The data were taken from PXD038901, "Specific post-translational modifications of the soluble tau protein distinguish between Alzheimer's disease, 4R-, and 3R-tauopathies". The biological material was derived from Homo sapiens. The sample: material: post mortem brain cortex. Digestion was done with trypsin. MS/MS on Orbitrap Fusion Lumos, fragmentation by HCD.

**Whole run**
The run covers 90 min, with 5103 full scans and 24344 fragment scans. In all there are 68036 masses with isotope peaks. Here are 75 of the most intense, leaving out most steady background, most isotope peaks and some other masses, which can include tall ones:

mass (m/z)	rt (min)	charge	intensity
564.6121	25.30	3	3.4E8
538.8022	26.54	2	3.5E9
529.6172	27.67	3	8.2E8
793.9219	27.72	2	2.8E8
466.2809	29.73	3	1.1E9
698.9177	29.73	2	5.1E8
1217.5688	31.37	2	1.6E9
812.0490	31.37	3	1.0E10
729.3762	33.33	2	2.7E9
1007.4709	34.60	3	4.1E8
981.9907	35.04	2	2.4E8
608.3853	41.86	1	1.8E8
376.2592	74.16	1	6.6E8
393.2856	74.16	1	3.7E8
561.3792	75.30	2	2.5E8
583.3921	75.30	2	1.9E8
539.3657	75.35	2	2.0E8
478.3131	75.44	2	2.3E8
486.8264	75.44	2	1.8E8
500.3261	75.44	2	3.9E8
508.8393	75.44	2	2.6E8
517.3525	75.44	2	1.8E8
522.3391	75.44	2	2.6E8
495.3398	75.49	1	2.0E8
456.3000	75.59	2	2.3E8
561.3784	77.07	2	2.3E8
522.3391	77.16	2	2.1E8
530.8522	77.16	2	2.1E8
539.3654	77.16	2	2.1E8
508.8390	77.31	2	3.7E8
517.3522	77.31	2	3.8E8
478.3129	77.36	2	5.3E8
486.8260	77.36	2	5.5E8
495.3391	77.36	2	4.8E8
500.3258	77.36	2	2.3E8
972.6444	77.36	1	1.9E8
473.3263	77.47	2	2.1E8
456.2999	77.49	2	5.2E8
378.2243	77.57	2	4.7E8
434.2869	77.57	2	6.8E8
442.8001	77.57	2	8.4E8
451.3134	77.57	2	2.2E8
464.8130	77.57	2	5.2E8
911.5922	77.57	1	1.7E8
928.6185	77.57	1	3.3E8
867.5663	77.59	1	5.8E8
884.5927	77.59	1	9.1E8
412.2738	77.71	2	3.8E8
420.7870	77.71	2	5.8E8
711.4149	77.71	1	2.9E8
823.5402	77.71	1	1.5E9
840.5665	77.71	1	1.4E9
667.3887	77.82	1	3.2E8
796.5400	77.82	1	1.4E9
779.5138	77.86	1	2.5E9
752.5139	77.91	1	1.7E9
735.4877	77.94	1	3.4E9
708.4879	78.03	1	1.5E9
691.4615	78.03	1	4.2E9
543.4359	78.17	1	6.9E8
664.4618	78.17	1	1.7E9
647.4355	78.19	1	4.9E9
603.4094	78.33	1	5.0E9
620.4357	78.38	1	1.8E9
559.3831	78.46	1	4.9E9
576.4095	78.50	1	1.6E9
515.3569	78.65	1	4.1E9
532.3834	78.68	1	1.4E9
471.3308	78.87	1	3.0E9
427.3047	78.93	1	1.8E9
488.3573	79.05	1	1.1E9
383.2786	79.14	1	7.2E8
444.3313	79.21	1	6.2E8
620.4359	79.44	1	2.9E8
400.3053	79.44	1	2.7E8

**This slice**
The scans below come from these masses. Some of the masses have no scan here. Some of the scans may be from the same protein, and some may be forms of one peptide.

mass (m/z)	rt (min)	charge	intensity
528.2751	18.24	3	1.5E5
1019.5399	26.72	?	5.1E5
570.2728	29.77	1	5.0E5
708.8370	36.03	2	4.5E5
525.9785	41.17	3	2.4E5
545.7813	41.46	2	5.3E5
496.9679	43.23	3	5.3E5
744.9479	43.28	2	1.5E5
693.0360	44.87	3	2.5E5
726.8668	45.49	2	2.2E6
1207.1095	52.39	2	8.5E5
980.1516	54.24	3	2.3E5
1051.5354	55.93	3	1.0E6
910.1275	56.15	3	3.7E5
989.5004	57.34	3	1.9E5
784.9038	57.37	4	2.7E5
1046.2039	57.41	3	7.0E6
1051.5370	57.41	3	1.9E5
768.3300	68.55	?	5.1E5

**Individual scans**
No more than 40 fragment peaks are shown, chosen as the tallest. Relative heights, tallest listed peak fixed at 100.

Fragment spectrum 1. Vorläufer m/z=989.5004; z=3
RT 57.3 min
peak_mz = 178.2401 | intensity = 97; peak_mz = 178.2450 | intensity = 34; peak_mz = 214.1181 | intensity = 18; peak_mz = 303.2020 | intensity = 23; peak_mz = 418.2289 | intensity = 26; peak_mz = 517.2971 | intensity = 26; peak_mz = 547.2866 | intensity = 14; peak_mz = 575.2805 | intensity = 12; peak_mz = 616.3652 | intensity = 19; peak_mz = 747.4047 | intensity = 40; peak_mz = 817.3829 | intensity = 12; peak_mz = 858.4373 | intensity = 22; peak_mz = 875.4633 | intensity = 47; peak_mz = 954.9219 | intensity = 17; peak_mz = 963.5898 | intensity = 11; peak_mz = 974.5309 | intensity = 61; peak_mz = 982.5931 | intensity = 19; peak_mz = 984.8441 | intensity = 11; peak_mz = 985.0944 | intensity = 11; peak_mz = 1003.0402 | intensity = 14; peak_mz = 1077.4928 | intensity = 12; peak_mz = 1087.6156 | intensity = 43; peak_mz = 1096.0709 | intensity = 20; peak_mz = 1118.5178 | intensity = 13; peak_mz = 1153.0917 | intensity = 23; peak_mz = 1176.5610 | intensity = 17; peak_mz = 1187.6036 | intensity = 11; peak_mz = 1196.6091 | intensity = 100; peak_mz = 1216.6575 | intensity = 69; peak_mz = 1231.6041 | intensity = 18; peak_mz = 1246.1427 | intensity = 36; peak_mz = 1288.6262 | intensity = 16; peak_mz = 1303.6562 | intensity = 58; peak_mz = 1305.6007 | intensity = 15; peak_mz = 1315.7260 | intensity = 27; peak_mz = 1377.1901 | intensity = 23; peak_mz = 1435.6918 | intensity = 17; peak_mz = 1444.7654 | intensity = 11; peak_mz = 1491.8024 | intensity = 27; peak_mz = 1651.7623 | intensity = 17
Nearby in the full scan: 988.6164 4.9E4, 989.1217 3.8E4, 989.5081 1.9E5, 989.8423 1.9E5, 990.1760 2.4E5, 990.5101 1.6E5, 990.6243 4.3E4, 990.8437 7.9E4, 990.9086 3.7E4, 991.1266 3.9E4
Peak annotations: 214.1181 [b3]; 303.2020 [y3]; 418.2289 [y4]; 517.2971 [y5]; 547.2866 [a6]; 575.2805 [b6]; 616.3652 [y6]; 747.4047 [y7]; 817.3829 [b16-18(2+)]; 858.4373 [y8-17]; 875.4633 [y8]; 974.5309 [y9]; 1003.0402 [y18(2+)]; 1087.6156 [y10]; 1096.0709 [y20(2+)]; 1118.5178 [b11]; 1153.0917 [y21(2+)]; 1187.6036 [y22-18(2+)]; 1196.6091 [y22(2+)]; 1216.6575 [y11]; 1231.6041 [b12]; 1246.1427 [y23(2+)]; 1288.6262 [b13]; 1303.6562 [y24(2+)]; 1315.7260 [y12]; 1377.1901 [y25(2+)]; 1435.6918 [b14]; 1444.7654 [y13]; 1651.7623 [b16]
Interpretation: GGVFDVSNADRLGFSEVELVQMVVDGVK
Estimated probability: 0.99
Alternatives: n/a
Source protein: Creatine kinase B-type (CKB, P12277)

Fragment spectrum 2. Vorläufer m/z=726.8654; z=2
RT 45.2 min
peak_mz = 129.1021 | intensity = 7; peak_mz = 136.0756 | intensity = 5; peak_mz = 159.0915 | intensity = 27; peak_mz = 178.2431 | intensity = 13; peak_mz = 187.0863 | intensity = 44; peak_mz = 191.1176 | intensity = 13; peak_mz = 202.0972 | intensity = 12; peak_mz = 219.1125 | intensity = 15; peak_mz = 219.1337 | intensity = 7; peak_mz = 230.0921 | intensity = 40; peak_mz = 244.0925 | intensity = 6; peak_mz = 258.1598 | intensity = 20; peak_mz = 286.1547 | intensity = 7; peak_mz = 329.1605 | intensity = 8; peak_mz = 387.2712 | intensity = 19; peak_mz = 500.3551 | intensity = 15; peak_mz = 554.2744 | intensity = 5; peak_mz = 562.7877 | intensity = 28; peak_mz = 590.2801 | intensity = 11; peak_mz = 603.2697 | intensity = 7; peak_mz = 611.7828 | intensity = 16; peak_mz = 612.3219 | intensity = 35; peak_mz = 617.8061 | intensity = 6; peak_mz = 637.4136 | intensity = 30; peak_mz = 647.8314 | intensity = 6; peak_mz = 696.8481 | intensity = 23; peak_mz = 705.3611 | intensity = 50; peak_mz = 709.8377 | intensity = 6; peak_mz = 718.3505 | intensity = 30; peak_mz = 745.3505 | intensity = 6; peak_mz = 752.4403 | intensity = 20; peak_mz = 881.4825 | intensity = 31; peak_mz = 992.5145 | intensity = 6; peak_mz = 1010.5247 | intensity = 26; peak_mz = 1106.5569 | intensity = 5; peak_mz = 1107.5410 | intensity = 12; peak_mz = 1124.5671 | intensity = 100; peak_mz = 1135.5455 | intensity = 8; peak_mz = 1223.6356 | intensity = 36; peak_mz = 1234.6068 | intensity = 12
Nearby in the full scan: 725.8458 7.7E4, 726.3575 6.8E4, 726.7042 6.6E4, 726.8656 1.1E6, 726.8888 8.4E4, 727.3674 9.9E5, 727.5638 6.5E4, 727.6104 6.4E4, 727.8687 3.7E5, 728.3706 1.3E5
Peak annotations: 159.0915 [immonium W]; 191.1176 [a2]; 219.1125 [b2]; 219.1337 [y2]; 617.8061 [b11(2+)]; 718.3505 [parent-17(2+)]; 1234.6068 [b11]
Interpretation: AFVTDWDKVTATV
Estimated probability: 0.30
Alternatives: n/a
Source protein: ATPase family AAA domain-containing protein 3A (ATAD3A, Q9NVI7), if the peptide is right

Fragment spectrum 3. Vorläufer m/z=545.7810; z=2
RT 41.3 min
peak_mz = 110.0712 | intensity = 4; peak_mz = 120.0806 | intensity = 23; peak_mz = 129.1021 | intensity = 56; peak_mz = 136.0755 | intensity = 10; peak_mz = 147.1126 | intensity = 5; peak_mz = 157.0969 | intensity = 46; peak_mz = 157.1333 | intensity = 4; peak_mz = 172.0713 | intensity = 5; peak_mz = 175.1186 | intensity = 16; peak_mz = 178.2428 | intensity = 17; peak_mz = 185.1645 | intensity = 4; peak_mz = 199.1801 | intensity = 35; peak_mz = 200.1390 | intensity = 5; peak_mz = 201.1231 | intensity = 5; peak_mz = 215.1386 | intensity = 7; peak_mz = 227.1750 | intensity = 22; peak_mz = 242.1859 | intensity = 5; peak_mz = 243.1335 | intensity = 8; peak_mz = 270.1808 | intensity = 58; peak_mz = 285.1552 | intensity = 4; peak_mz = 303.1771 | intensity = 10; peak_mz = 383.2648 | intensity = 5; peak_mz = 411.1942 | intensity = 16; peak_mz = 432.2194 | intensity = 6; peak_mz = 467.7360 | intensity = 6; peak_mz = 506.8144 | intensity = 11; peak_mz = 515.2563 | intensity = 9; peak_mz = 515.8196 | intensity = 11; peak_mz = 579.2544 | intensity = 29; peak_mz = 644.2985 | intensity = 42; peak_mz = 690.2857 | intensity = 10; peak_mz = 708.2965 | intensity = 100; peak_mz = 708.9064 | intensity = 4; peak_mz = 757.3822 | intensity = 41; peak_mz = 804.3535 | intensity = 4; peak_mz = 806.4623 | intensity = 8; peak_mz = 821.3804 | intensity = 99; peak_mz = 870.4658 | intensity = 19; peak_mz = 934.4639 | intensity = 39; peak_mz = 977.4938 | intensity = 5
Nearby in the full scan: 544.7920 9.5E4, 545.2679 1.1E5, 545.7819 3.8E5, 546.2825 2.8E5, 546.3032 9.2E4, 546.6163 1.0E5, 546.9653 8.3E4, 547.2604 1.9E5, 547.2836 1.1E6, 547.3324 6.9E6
Peak annotations: 129.1021 [a1]; 157.0969 [b1]; 175.1186 [y1]; 199.1801 [LI-28 internal]; 215.1386 [IE-28 internal]; 227.1750 [LI internal]; 242.1859 [a2]; 243.1335 [IE internal]; 270.1808 [b2]; 303.1771 [y2]; 383.2648 [b3]; 411.1942 [y6(2+)]; 432.2194 [y3]; 467.7360 [y7(2+)]; 515.2563 [y4-64]; 579.2544 [y4]; 644.2985 [y5-64]; 690.2857 [y5-18]; 708.2965 [y5]; 757.3822 [y6-64]; 804.3535 [y6-17]; 821.3804 [y6]; 870.4658 [y7-64]; 934.4639 [y7]
Interpretation: [Carbamyl]-LLIEM[Oxidation]EQR
Estimated probability: 0.90
Alternatives: n/a
Source protein: Creatine kinase B-type (CKB, P12277)

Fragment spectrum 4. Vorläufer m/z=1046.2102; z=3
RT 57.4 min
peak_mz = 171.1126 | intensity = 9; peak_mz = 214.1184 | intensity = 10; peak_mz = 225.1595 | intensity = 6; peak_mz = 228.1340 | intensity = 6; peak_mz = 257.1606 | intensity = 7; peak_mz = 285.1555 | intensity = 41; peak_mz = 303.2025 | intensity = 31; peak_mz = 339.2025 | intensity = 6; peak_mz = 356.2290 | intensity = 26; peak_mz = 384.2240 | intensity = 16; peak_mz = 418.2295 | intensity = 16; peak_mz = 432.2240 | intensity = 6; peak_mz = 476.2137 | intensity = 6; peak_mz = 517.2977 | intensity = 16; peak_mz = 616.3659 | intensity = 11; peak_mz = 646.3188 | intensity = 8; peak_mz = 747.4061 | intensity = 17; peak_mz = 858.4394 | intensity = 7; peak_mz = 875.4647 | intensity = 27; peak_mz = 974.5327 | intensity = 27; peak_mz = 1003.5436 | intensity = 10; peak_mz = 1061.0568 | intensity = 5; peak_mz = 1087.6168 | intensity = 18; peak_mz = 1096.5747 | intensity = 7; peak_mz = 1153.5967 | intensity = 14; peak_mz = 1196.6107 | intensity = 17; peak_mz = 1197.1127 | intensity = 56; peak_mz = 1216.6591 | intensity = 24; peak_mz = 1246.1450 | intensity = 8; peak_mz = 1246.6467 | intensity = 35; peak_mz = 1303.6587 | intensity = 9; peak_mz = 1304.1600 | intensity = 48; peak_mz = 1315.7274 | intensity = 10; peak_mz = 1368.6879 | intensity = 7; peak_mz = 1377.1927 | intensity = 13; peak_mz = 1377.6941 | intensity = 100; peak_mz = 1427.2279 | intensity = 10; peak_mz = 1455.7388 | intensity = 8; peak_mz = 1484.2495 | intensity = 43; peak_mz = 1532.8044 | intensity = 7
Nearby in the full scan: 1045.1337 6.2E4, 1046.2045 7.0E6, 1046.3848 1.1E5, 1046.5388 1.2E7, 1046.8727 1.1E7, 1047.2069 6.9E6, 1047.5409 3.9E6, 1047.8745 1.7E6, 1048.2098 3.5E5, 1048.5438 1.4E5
Compared with scan 1, this peptide measures about 170.13 Da heavier. Recurring here: scan 1's y9, y10, y11, y12, y22(2+), y23(2+), y24(2+) and y25(2+).
Peak annotations: 171.1126 [b2]; 214.1184 [VGG internal]; 228.1340 [b3]; 257.1606 [a4]; 285.1555 [b4]; 303.2025 [y3]; 356.2290 [a5]; 384.2240 [b5]; 418.2295 [y4]; 517.2977 [y5]; 616.3659 [y6]; 646.3188 [b7]; 747.4061 [y7]; 858.4394 [y8-17]; 875.4647 [y8]; 974.5327 [y9]; 1087.6168 [y10]; 1196.6107 [y22(2+)]; 1216.6591 [y11]; 1246.1450 [y23(2+)]; 1303.6587 [y24(2+)]; 1315.7274 [y12]; 1368.6879 [y25-17(2+)]; 1377.1927 [y25(2+)]
Interpretation: AVGGVFDVSNADRLGFSEVELVQMVVDGVK
Estimated probability: 0.90
Alternatives: n/a
Source protein: Creatine kinase B-type (CKB, P12277)

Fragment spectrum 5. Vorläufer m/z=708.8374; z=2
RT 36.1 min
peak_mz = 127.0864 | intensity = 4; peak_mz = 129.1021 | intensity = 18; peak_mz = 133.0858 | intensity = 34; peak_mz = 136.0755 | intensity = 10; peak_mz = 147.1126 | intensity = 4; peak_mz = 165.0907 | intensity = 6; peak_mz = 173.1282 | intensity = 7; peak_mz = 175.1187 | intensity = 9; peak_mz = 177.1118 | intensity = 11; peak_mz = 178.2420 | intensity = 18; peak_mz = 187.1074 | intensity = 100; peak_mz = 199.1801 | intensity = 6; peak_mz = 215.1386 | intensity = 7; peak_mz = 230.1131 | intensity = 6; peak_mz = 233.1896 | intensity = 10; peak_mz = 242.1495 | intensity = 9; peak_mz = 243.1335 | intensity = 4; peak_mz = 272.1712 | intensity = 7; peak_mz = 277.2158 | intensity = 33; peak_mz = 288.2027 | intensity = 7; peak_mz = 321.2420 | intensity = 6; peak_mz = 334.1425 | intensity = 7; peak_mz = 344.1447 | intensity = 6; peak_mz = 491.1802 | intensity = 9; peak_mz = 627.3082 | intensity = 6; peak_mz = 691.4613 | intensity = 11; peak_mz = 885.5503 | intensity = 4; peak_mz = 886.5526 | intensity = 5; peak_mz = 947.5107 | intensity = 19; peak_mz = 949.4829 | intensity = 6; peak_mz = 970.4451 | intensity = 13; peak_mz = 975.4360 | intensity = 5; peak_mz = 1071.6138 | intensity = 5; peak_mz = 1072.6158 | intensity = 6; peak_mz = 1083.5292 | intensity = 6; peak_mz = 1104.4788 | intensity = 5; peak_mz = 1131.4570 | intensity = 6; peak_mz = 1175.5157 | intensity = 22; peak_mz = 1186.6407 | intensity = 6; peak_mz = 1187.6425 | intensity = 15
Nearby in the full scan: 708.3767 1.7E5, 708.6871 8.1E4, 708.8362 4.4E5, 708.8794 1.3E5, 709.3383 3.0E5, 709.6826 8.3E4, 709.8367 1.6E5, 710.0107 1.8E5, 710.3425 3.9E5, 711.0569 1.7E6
Peak annotations: 187.1074 [y2]; 215.1386 [a2]; 243.1335 [b2]; 334.1425 [y3]; 344.1447 [IDD internal]; 491.1802 [DDLM[Oxidation] internal]; 627.3082 [b6]; 970.4451 [b9]; 1083.5292 [b10]
Interpretation: LEQGQAIDDLM[Oxidation]PA
Estimated probability: 0.85
Alternatives: n/a
Source protein: Creatine kinase B-type (CKB, P12277)

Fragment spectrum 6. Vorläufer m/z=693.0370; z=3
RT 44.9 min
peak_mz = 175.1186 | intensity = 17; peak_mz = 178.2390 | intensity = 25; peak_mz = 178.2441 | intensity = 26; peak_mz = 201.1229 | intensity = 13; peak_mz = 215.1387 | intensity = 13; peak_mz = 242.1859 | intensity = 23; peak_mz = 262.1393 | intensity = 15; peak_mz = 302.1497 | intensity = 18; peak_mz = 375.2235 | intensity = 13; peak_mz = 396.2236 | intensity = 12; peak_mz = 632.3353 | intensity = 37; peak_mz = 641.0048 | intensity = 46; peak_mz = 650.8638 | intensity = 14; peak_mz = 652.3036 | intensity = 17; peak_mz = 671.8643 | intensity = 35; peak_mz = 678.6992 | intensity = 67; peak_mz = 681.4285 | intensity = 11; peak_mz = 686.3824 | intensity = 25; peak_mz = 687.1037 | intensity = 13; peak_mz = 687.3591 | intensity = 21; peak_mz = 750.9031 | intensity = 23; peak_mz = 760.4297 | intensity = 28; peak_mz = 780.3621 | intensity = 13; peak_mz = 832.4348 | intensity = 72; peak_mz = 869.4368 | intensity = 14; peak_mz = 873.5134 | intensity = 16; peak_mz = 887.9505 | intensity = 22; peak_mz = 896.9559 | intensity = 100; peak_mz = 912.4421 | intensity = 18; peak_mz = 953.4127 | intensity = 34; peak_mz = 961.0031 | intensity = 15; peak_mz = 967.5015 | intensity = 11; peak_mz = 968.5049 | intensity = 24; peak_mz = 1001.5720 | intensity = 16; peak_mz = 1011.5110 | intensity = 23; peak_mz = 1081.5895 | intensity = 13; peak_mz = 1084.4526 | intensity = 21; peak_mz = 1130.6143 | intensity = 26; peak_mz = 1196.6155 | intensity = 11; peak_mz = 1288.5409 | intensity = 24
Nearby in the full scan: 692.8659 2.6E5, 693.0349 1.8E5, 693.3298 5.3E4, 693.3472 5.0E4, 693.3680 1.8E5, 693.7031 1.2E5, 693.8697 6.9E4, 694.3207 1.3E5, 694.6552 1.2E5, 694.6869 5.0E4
Peak annotations: 175.1186 [y1]; 242.1859 [LK internal]; 396.2236 [b3-18]; 632.3353 [y5]; 641.0048 [y16(3+)]; 650.8638 [y11(2+)]; 686.3824 [y12(2+)]; 687.3591 [parent-17(3+)]; 750.9031 [y13(2+)]; 760.4297 [y6]; 832.4348 [y14(2+)]; 873.5134 [y7]; 887.9505 [y15-18(2+)]; 896.9559 [y15(2+)]; 961.0031 [y16(2+)]; 1001.5720 [y8]; 1130.6143 [y9]
Interpretation: [Carbamyl]-LKEYEAAVEQLKSEQIR
Estimated probability: 0.75
Alternatives: LK[Carbamyl]EYEAAVEQLKSEQIR (confidence 0.05)
Source protein: ATPase family AAA domain-containing protein 3A (ATAD3A, Q9NVI7) (or a close relative)

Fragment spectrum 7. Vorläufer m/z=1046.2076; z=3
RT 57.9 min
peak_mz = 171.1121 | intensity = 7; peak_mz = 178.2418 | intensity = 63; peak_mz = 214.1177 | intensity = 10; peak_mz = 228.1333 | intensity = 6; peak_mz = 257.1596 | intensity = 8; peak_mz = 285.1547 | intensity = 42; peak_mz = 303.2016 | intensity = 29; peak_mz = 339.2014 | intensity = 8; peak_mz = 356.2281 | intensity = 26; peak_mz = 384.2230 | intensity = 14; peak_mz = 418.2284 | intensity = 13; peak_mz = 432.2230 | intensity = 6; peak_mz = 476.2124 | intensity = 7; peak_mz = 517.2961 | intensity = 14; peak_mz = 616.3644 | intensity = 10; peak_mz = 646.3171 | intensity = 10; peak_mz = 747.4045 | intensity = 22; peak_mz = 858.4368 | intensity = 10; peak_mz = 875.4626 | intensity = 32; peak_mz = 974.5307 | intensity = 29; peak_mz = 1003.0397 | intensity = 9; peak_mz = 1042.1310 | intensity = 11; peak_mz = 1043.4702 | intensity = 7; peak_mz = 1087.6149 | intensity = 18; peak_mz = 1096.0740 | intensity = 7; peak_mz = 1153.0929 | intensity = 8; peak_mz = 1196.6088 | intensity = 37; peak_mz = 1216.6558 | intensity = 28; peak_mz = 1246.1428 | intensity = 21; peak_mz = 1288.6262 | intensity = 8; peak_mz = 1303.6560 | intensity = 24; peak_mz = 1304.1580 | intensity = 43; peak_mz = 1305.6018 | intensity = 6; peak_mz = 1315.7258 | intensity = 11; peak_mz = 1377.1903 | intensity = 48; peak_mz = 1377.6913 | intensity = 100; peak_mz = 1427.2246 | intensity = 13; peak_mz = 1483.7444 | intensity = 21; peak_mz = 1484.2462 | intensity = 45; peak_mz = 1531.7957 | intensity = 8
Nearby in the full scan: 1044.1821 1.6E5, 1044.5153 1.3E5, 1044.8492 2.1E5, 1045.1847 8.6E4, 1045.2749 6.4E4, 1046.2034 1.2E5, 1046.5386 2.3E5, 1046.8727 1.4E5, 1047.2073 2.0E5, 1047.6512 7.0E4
Same precursor as scan 4. The peaks in common include that scan's y9, y10, y11, y12, y22(2+), y23(2+), y24(2+) and y25(2+).
Peak annotations: 171.1121 [b2]; 214.1177 [VGG internal]; 228.1333 [b3]; 257.1596 [a4]; 285.1547 [b4]; 303.2016 [y3]; 356.2281 [a5]; 384.2230 [b5]; 418.2284 [y4]; 517.2961 [y5]; 616.3644 [y6]; 646.3171 [b7]; 747.4045 [y7]; 858.4368 [y8-17]; 875.4626 [y8]; 974.5307 [y9]; 1003.0397 [y18(2+)]; 1087.6149 [y10]; 1096.0740 [y20(2+)]; 1153.0929 [y21(2+)]; 1196.6088 [y22(2+)]; 1216.6558 [y11]; 1246.1428 [y23(2+)]; 1288.6262 [b13]; 1303.6560 [y24(2+)]; 1304.1580 [y24(2+) isotope]; 1315.7258 [y12]; 1377.1903 [y25(2+)]; 1377.6913 [y25(2+) isotope]; 1483.7444 [y28(2+)]; 1484.2462 [y28(2+) isotope]; 1531.7957 [y14]
Interpretation: AVGGVFDVSNADRLGFSEVELVQMVVDGVK
Estimated probability: 0.99
Alternatives: n/a
Source protein: Creatine kinase B-type (CKB, P12277)

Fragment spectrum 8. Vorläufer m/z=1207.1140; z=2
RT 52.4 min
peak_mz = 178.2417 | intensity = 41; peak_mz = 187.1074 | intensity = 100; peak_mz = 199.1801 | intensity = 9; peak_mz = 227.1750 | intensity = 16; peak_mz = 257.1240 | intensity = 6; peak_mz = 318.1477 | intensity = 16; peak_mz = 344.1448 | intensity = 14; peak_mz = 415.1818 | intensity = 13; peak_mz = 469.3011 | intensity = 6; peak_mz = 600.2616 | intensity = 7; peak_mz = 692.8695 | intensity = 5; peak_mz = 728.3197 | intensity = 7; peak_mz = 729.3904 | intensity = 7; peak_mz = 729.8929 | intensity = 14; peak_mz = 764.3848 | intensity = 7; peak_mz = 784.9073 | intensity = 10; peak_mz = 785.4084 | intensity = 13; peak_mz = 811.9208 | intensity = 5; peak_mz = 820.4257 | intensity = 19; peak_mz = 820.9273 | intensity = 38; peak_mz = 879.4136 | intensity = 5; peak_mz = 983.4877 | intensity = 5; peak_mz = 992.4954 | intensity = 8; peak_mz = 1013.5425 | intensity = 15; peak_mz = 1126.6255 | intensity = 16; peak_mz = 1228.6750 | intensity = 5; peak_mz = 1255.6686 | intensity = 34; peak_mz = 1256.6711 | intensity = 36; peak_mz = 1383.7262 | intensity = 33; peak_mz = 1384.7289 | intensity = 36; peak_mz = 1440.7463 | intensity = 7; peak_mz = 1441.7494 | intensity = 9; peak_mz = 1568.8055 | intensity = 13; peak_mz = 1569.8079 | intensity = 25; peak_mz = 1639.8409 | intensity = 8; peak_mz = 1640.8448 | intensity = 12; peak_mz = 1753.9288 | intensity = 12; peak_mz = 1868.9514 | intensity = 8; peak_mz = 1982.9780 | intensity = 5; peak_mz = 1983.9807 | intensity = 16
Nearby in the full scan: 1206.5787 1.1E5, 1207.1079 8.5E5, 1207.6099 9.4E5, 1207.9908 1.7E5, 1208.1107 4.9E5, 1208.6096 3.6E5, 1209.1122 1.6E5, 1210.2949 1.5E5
Peak annotations: 187.1074 [y2]; 199.1801 [a2]; 227.1750 [b2]; 257.1240 [GQA internal]; 318.1477 [y3]; 344.1448 [IDD internal]; 415.1818 [AIDD internal]; 469.3011 [b4]; 729.3904 [b6]; 784.9073 [b13(2+)]; 785.4084 [b13(2+) isotope]; 820.4257 [b14(2+)]; 983.4877 [b17-17(2+)]; 1013.5425 [b8]; 1126.6255 [b9]; 1255.6686 [b10]; 1256.6711 [b10 isotope]; 1383.7262 [b11]; 1384.7289 [b11 isotope]; 1440.7463 [b12]; 1441.7494 [b12 isotope]; 1568.8055 [b13]; 1569.8079 [b13 isotope]; 1639.8409 [b14]; 1640.8448 [b14 isotope]; 1982.9780 [b17]
Interpretation: LLIEMEQRLEQGQAIDDLMPA
Estimated probability: 0.99
Alternatives: n/a
Source protein: Creatine kinase B-type (CKB, P12277)

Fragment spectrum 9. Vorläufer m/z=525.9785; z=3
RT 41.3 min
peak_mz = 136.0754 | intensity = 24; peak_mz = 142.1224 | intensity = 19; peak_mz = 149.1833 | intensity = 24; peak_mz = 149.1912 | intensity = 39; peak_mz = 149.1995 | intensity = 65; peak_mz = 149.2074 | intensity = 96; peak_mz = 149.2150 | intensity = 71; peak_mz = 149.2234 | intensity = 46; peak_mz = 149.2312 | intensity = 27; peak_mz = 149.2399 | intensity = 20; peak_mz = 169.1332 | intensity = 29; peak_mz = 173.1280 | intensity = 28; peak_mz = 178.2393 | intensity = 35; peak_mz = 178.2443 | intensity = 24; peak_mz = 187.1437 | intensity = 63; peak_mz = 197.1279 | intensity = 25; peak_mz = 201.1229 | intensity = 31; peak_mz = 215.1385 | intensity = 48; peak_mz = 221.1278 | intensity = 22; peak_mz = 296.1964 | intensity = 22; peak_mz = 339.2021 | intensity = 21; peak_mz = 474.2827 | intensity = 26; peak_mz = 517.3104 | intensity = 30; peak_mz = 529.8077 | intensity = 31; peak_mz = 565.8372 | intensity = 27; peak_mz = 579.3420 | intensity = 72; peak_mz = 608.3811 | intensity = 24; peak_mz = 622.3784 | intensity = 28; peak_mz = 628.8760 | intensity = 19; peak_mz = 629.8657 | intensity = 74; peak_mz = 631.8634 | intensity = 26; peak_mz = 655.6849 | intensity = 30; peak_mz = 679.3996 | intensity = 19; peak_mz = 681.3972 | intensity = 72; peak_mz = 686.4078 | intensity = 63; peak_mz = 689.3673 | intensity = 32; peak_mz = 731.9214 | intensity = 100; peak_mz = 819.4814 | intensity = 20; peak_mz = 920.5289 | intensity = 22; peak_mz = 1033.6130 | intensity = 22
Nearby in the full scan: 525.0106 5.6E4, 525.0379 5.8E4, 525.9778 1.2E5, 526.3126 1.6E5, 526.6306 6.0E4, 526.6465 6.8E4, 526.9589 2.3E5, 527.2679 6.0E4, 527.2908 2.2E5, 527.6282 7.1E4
Peak annotations: 187.1437 [a2]; 197.1279 [b2-18]; 215.1385 [b2]; 296.1964 [b3-18]; 339.2021 [PIQ internal]; 517.3104 [b9(2+)]; 565.8372 [b10(2+)]; 622.3784 [b11(2+)]; 631.8634 [y11(2+)]; 681.3972 [y12(2+)]; 686.4078 [b12(2+)]; 731.9214 [y13(2+)]; 1033.6130 [b9]
Interpretation: ITVLEALRHPIQVS
Estimated probability: 0.99
Alternatives: n/a
Source protein: ATPase family AAA domain-containing protein 3A (ATAD3A, Q9NVI7) (or a close relative)

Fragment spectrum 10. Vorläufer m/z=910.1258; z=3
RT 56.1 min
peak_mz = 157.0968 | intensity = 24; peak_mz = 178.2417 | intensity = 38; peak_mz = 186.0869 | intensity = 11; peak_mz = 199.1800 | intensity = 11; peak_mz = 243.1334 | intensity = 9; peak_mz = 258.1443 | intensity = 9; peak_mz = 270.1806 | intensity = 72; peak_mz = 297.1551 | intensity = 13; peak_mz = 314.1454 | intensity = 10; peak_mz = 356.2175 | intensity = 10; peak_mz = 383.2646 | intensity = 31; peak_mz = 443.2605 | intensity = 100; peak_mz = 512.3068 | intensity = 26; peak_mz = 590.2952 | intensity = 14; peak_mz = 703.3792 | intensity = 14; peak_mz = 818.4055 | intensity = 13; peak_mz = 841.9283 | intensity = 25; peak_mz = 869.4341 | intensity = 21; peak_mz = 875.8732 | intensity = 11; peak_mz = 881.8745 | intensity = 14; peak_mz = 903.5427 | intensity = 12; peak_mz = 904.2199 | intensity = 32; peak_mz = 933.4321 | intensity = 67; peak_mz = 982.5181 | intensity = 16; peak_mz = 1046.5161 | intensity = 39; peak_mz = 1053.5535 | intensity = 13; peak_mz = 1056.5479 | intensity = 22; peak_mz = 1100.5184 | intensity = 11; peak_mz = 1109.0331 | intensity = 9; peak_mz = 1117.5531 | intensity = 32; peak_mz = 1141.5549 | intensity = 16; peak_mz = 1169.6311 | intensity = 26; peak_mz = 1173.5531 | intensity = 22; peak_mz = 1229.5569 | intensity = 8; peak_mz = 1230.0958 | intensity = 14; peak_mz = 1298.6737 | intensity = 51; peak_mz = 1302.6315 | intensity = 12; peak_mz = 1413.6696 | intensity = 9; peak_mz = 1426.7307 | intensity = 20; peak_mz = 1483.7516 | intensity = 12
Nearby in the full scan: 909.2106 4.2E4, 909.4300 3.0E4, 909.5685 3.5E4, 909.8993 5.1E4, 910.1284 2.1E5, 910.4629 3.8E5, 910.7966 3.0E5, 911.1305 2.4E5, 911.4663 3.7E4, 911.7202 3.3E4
Relative to scan 3, this peptide measures about 1637.81 Da heavier. Recurring here: that scan's b1, b2 and b3. Moved by the same mass, divided by the ion's charge: scan 3's y6(2+) to 1230.0958 (y21(2+) here).
Peak annotations: 157.0968 [b1]; 186.0869 [QG internal]; 243.1334 [IE internal]; 258.1443 [y2-17]; 270.1806 [b2]; 297.1551 [PAQ internal]; 314.1454 [QGQ internal]; 356.2175 [LIE internal]; 383.2646 [b3]; 443.2605 [y4]; 512.3068 [b4]; 590.2952 [y5]; 703.3792 [y6]; 818.4055 [y7]; 841.9283 [b14(2+)]; 869.4341 [y8-64]; 933.4321 [y8]; 982.5181 [y9-64]; 1046.5161 [y9]; 1053.5535 [y10-64]; 1056.5479 [b8]; 1100.5184 [y10-17]; 1109.0331 [y19(2+)]; 1117.5531 [y10]; 1141.5549 [y20-64(2+)]; 1169.6311 [b9]; 1173.5531 [y20(2+)]; 1230.0958 [y21(2+)]; 1298.6737 [b10]; 1302.6315 [y12]; 1413.6696 [y13-17]; 1426.7307 [b11]; 1483.7516 [b12]
Interpretation: [Carbamyl]-LLIEMEQRLEQGQAIDDLM[Oxidation]PAQK
Estimated probability: 0.80
Alternatives: n/a
Source protein: Creatine kinase B-type (CKB, P12277), if the peptide is right

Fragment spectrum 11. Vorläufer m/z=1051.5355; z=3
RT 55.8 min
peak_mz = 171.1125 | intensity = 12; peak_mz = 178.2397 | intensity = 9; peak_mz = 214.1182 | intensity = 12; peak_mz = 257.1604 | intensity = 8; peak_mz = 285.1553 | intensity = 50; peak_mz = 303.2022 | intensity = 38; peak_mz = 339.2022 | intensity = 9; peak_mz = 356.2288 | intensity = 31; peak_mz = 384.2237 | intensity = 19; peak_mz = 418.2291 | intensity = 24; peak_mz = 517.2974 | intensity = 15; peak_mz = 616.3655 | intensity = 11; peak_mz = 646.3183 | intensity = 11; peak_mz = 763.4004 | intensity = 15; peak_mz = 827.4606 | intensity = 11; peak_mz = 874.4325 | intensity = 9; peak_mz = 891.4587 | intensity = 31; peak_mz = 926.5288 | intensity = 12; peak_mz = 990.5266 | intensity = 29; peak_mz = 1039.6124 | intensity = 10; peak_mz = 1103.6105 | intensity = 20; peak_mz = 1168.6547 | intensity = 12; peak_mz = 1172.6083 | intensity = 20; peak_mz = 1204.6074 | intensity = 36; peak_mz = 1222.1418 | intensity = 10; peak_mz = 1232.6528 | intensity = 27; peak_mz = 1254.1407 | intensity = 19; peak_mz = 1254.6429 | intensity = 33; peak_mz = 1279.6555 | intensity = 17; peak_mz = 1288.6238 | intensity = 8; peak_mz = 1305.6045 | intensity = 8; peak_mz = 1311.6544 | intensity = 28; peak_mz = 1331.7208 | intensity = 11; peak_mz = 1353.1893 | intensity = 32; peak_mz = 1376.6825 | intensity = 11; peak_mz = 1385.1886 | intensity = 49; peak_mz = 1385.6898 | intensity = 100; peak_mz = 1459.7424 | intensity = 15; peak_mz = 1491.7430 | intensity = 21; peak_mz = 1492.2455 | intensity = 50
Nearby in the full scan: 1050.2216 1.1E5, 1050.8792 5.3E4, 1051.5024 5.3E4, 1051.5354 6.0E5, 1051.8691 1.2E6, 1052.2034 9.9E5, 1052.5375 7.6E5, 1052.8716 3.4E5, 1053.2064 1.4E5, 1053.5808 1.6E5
Against scan 4, the neutral mass is about 15.98 Da heavier. Shared peaks include scan 4's b2, b4, b5, b7, y3, y4, y5 and y6. Shifted by that mass: that scan's y8 to 891.4587, y9 to 990.5266, y10 to 1103.6105, y11 to 1232.6528, y12 to 1331.7208.
Peak annotations: 171.1125 [b2]; 214.1182 [VGG internal]; 257.1604 [a4]; 285.1553 [b4]; 303.2022 [y3]; 356.2288 [a5]; 384.2237 [b5]; 418.2291 [y4]; 517.2974 [y5]; 616.3655 [y6]; 646.3183 [b7]; 763.4004 [y7]; 827.4606 [y8-64]; 874.4325 [y8-17]; 891.4587 [y8]; 926.5288 [y9-64]; 990.5266 [y9]; 1039.6124 [y10-64]; 1103.6105 [y10]; 1168.6547 [y11-64]; 1172.6083 [y22-64(2+)]; 1204.6074 [y22(2+)]; 1222.1418 [y23-64(2+)]; 1232.6528 [y11]; 1254.1407 [y23(2+)]; 1254.6429 [y23(2+) isotope]; 1279.6555 [y24-64(2+)]; 1288.6238 [b13]; 1311.6544 [y24(2+)]; 1331.7208 [y12]; 1353.1893 [y25-64(2+)]; 1376.6825 [y25-17(2+)]; 1385.1886 [y25(2+)]; 1385.6898 [y25(2+) isotope]; 1459.7424 [y28-64(2+)]; 1491.7430 [y28(2+)]; 1492.2455 [y28(2+) isotope]
Interpretation: AVGGVFDVSNADRLGFSEVELVQM[Oxidation]VVDGVK
Estimated probability: 0.99
Alternatives: n/a
Source protein: Creatine kinase B-type (CKB, P12277)

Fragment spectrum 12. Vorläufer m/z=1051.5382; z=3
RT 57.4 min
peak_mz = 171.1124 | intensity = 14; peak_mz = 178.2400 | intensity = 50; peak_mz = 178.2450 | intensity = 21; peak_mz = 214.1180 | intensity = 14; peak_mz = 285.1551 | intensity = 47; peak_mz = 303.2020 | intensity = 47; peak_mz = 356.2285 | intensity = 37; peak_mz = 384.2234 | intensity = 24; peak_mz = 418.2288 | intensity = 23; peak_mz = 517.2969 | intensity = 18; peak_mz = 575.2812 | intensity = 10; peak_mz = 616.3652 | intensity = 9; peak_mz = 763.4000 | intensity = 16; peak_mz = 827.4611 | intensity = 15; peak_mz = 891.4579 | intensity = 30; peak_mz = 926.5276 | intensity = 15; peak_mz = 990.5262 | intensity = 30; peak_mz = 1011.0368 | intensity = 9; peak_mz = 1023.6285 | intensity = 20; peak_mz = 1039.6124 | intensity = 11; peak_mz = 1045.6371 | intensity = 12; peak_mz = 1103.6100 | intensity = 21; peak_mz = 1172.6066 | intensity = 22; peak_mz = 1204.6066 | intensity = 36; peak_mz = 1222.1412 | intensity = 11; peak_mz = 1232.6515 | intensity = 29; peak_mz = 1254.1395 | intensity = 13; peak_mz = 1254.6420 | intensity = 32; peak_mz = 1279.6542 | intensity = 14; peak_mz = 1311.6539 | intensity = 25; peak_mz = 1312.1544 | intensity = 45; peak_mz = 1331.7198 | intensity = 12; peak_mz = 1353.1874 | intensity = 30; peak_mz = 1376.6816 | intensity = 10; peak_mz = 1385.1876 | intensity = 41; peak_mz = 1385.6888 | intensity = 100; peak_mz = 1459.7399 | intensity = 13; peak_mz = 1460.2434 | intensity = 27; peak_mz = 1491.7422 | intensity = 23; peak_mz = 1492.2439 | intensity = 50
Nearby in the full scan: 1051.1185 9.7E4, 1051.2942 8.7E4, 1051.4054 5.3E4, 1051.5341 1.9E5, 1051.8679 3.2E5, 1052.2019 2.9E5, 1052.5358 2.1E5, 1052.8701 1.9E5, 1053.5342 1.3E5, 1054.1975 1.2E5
Same precursor as scan 11, but 2 min later. The peaks in common include that scan's y10, y11, y12, y22(2+), y23(2+), y24(2+), y25(2+) and y28(2+).
Peak annotations: 171.1124 [b2]; 214.1180 [VGG internal]; 285.1551 [b4]; 303.2020 [y3]; 356.2285 [a5]; 384.2234 [b5]; 418.2288 [y4]; 517.2969 [y5]; 616.3652 [y6]; 763.4000 [y7]; 827.4611 [y8-64]; 891.4579 [y8]; 926.5276 [y9-64]; 990.5262 [y9]; 1011.0368 [y18(2+)]; 1039.6124 [y10-64]; 1103.6100 [y10]; 1172.6066 [y22-64(2+)]; 1204.6066 [y22(2+)]; 1222.1412 [y23-64(2+)]; 1232.6515 [y11]; 1254.1395 [y23(2+)]; 1254.6420 [y23(2+) isotope]; 1279.6542 [y24-64(2+)]; 1311.6539 [y24(2+)]; 1312.1544 [y24(2+) isotope]; 1331.7198 [y12]; 1353.1874 [y25-64(2+)]; 1376.6816 [y25-17(2+)]; 1385.1876 [y25(2+)]; 1385.6888 [y25(2+) isotope]; 1459.7399 [y28-64(2+)]; 1460.2434 [y28-64(2+) isotope]; 1491.7422 [y28(2+)]; 1492.2439 [y28(2+) isotope]
Interpretation: AVGGVFDVSNADRLGFSEVELVQM[Oxidation]VVDGVK
Estimated probability: 0.99
Alternatives: n/a
Source protein: Creatine kinase B-type (CKB, P12277)

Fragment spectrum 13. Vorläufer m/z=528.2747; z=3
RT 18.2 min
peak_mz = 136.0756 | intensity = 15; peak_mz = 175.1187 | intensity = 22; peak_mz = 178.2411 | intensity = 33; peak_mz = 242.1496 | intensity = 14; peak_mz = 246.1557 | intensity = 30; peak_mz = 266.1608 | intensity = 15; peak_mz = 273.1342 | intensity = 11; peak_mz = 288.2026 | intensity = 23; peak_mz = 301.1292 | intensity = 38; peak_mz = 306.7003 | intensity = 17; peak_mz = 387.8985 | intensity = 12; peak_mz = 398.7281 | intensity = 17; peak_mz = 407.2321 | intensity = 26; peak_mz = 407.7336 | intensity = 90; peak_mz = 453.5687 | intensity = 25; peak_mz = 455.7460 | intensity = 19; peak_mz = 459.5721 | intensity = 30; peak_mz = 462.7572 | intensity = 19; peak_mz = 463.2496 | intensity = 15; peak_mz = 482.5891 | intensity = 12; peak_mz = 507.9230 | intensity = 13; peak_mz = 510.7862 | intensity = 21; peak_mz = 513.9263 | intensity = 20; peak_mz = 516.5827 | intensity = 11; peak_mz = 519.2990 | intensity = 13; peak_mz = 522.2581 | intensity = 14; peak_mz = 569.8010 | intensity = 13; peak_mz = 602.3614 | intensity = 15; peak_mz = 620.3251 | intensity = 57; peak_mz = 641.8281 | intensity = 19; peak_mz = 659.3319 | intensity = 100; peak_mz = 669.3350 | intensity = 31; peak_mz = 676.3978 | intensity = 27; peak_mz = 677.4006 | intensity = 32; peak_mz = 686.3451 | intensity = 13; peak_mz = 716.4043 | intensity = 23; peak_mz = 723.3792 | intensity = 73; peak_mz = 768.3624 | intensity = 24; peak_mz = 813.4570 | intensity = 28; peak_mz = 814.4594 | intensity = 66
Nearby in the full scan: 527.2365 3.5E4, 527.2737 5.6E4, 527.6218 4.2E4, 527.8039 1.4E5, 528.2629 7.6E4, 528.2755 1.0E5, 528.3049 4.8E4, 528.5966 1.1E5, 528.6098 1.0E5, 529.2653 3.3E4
Peak annotations: 175.1187 [y1]; 246.1557 [y2]; 266.1608 [b2]; 482.5891 [y12(3+)]; 659.3319 [y11(2+)]; 669.3350 [b11(2+)]; 723.3792 [y12(2+)]
Interpretation: HKNEMLRVEAEAR
Estimated probability: 0.90
Alternatives: n/a
Source protein: ATPase family AAA domain-containing protein 3A (ATAD3A, Q9NVI7)

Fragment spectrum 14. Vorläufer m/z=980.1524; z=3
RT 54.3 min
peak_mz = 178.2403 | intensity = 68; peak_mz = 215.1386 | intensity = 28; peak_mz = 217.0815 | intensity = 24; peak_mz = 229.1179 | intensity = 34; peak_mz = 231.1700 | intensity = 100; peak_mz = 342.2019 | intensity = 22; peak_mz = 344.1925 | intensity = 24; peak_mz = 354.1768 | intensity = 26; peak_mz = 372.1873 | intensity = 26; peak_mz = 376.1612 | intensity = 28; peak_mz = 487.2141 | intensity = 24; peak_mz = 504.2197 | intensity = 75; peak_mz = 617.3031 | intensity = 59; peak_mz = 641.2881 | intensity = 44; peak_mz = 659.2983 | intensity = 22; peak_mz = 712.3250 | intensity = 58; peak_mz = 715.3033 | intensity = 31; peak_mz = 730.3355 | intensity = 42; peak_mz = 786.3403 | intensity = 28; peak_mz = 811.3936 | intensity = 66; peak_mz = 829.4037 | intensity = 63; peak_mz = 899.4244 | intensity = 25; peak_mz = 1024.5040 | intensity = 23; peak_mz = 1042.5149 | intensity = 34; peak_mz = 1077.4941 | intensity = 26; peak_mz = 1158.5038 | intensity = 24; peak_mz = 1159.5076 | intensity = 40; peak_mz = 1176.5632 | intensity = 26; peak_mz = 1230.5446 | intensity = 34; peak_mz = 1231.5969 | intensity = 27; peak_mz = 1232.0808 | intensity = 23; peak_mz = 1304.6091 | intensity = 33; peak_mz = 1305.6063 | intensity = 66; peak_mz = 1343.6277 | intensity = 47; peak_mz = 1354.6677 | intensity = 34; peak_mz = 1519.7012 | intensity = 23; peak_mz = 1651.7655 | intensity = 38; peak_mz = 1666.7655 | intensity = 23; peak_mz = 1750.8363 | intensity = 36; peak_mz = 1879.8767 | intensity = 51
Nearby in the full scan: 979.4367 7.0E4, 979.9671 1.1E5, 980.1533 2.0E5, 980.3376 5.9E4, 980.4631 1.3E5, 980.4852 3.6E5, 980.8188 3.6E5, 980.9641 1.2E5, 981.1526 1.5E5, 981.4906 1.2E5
Peak annotations: 217.0815 [DT internal]; 229.1179 [EV internal]; 231.1700 [y2]; 342.2019 [y3-18]; 344.1925 [a5]; 354.1768 [b5-18]; 372.1873 [b5]; 487.2141 [b6]; 641.2881 [b8-18]; 659.2983 [b8]; 712.3250 [b9-18]; 730.3355 [b9]; 811.3936 [b10-18]; 829.4037 [b10]; 1024.5040 [b13-18]; 1042.5149 [b13]; 1232.0808 [b26-17(2+)]; 1304.6091 [b15]
Interpretation: GTGGVDTAAVGGVFDVSNADRLGFSEVELV
Estimated probability: 0.90
Alternatives: n/a
Source protein: Creatine kinase B-type (CKB, P12277)

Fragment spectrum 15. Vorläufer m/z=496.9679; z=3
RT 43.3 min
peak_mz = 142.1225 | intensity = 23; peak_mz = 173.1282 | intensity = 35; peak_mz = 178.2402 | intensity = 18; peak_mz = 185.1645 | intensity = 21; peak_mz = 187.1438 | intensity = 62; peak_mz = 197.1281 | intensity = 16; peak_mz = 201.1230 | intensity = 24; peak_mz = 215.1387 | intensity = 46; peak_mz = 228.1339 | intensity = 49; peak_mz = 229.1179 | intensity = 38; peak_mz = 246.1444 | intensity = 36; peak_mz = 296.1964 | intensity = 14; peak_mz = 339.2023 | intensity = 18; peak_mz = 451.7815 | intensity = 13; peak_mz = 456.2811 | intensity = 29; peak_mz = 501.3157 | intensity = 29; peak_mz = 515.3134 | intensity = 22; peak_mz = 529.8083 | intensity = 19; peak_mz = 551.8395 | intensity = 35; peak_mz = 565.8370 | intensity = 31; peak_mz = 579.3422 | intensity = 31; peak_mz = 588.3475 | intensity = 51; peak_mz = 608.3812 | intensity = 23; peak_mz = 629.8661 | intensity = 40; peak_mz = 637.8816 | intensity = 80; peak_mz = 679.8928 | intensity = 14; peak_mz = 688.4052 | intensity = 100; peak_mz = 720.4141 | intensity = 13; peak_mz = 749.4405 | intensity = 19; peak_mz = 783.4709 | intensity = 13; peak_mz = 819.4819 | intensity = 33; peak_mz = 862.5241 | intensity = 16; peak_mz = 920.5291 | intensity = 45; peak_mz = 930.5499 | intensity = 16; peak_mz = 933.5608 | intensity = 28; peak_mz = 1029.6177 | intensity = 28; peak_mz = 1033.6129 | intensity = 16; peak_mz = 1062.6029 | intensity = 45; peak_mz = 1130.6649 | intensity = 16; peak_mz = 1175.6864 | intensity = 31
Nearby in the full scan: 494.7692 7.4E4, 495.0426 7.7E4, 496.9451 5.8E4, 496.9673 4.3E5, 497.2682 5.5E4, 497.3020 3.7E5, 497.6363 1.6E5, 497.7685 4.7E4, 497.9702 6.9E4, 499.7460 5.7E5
Against scan 9, the neutral mass is about 87.03 Da lighter. Recurring here: that scan's b2, b9 and b10(2+). Moved by the same mass, divided by the ion's charge: scan 9's y11(2+) to 588.3475 (y10(2+) here), y12(2+) to 637.8816 (y11(2+) here), y13(2+) to 688.4052 (y12(2+) here).
Peak annotations: 173.1282 [TV-28 internal]; 187.1438 [a2]; 197.1281 [b2-18]; 201.1230 [TV internal]; 215.1387 [b2]; 228.1339 [y2-18]; 229.1179 [y2-17]; 246.1444 [y2]; 296.1964 [b3-18]; 339.2023 [PIQ internal]; 456.2811 [y4]; 565.8370 [b10(2+)]; 579.3422 [y10-18(2+)]; 588.3475 [y10(2+)]; 637.8816 [y11(2+)]; 679.8928 [y12-17(2+)]; 688.4052 [y12(2+)]; 749.4405 [y6]; 862.5241 [y7]; 933.5608 [y8]; 1033.6129 [b9]; 1062.6029 [y9]; 1130.6649 [b10]; 1175.6864 [y10]
Interpretation: ITVLEALRHPIQV
Estimated probability: 0.99
Alternatives: n/a
Source protein: ATPase family AAA domain-containing protein 3A (ATAD3A, Q9NVI7) (or a close relative)

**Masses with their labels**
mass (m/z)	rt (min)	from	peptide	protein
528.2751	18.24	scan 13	HKNEMLRVEAEAR	ATAD3A
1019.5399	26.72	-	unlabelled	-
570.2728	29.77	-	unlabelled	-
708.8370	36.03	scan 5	LEQGQAIDDLM[Oxidation]PA	CKB
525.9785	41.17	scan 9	ITVLEALRHPIQVS	ATAD3A (or a close relative)
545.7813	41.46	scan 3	[Carbamyl]-LLIEM[Oxidation]EQR	CKB
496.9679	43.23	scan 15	ITVLEALRHPIQV	ATAD3A (or a close relative)
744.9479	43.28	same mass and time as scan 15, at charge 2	ITVLEALRHPIQV	ATAD3A (or a close relative)
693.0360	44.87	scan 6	[Carbamyl]-LKEYEAAVEQLKSEQIR (site uncertain)	ATAD3A (or a close relative)
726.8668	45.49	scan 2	AFVTDWDKVTATV (only a guess)	ATAD3A, if the peptide is right
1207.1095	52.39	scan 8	LLIEMEQRLEQGQAIDDLMPA	CKB
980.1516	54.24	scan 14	GTGGVDTAAVGGVFDVSNADRLGFSEVELV	CKB
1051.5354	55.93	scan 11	AVGGVFDVSNADRLGFSEVELVQM[Oxidation]VVDGVK	CKB
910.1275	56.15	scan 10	[Carbamyl]-LLIEMEQRLEQGQAIDDLM[Oxidation]PAQK (uncertain)	CKB, if the peptide is right
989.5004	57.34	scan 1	GGVFDVSNADRLGFSEVELVQMVVDGVK	CKB
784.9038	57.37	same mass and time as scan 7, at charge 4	AVGGVFDVSNADRLGFSEVELVQMVVDGVK	CKB
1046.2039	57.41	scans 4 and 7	AVGGVFDVSNADRLGFSEVELVQMVVDGVK	CKB
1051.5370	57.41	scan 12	AVGGVFDVSNADRLGFSEVELVQM[Oxidation]VVDGVK	CKB
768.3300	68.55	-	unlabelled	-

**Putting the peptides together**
- Scans 1, 3, 4, 5, 7, 8, 11, 12 and 14: 6 peptides of Creatine kinase B-type (CKB, P12277). These scans cover residues 321-379 of its 381 residues. Scan 10 may belong here too.
- Scans 6, 9, 13 and 15: 4 peptides of ATPase family AAA domain-containing protein 3A (ATAD3A, Q9NVI7). These scans cover residues 93-109, 182-194 and 291-304 of its 586 residues. 3 of the peptides could also come from a close relative. Scan 2 may belong here too.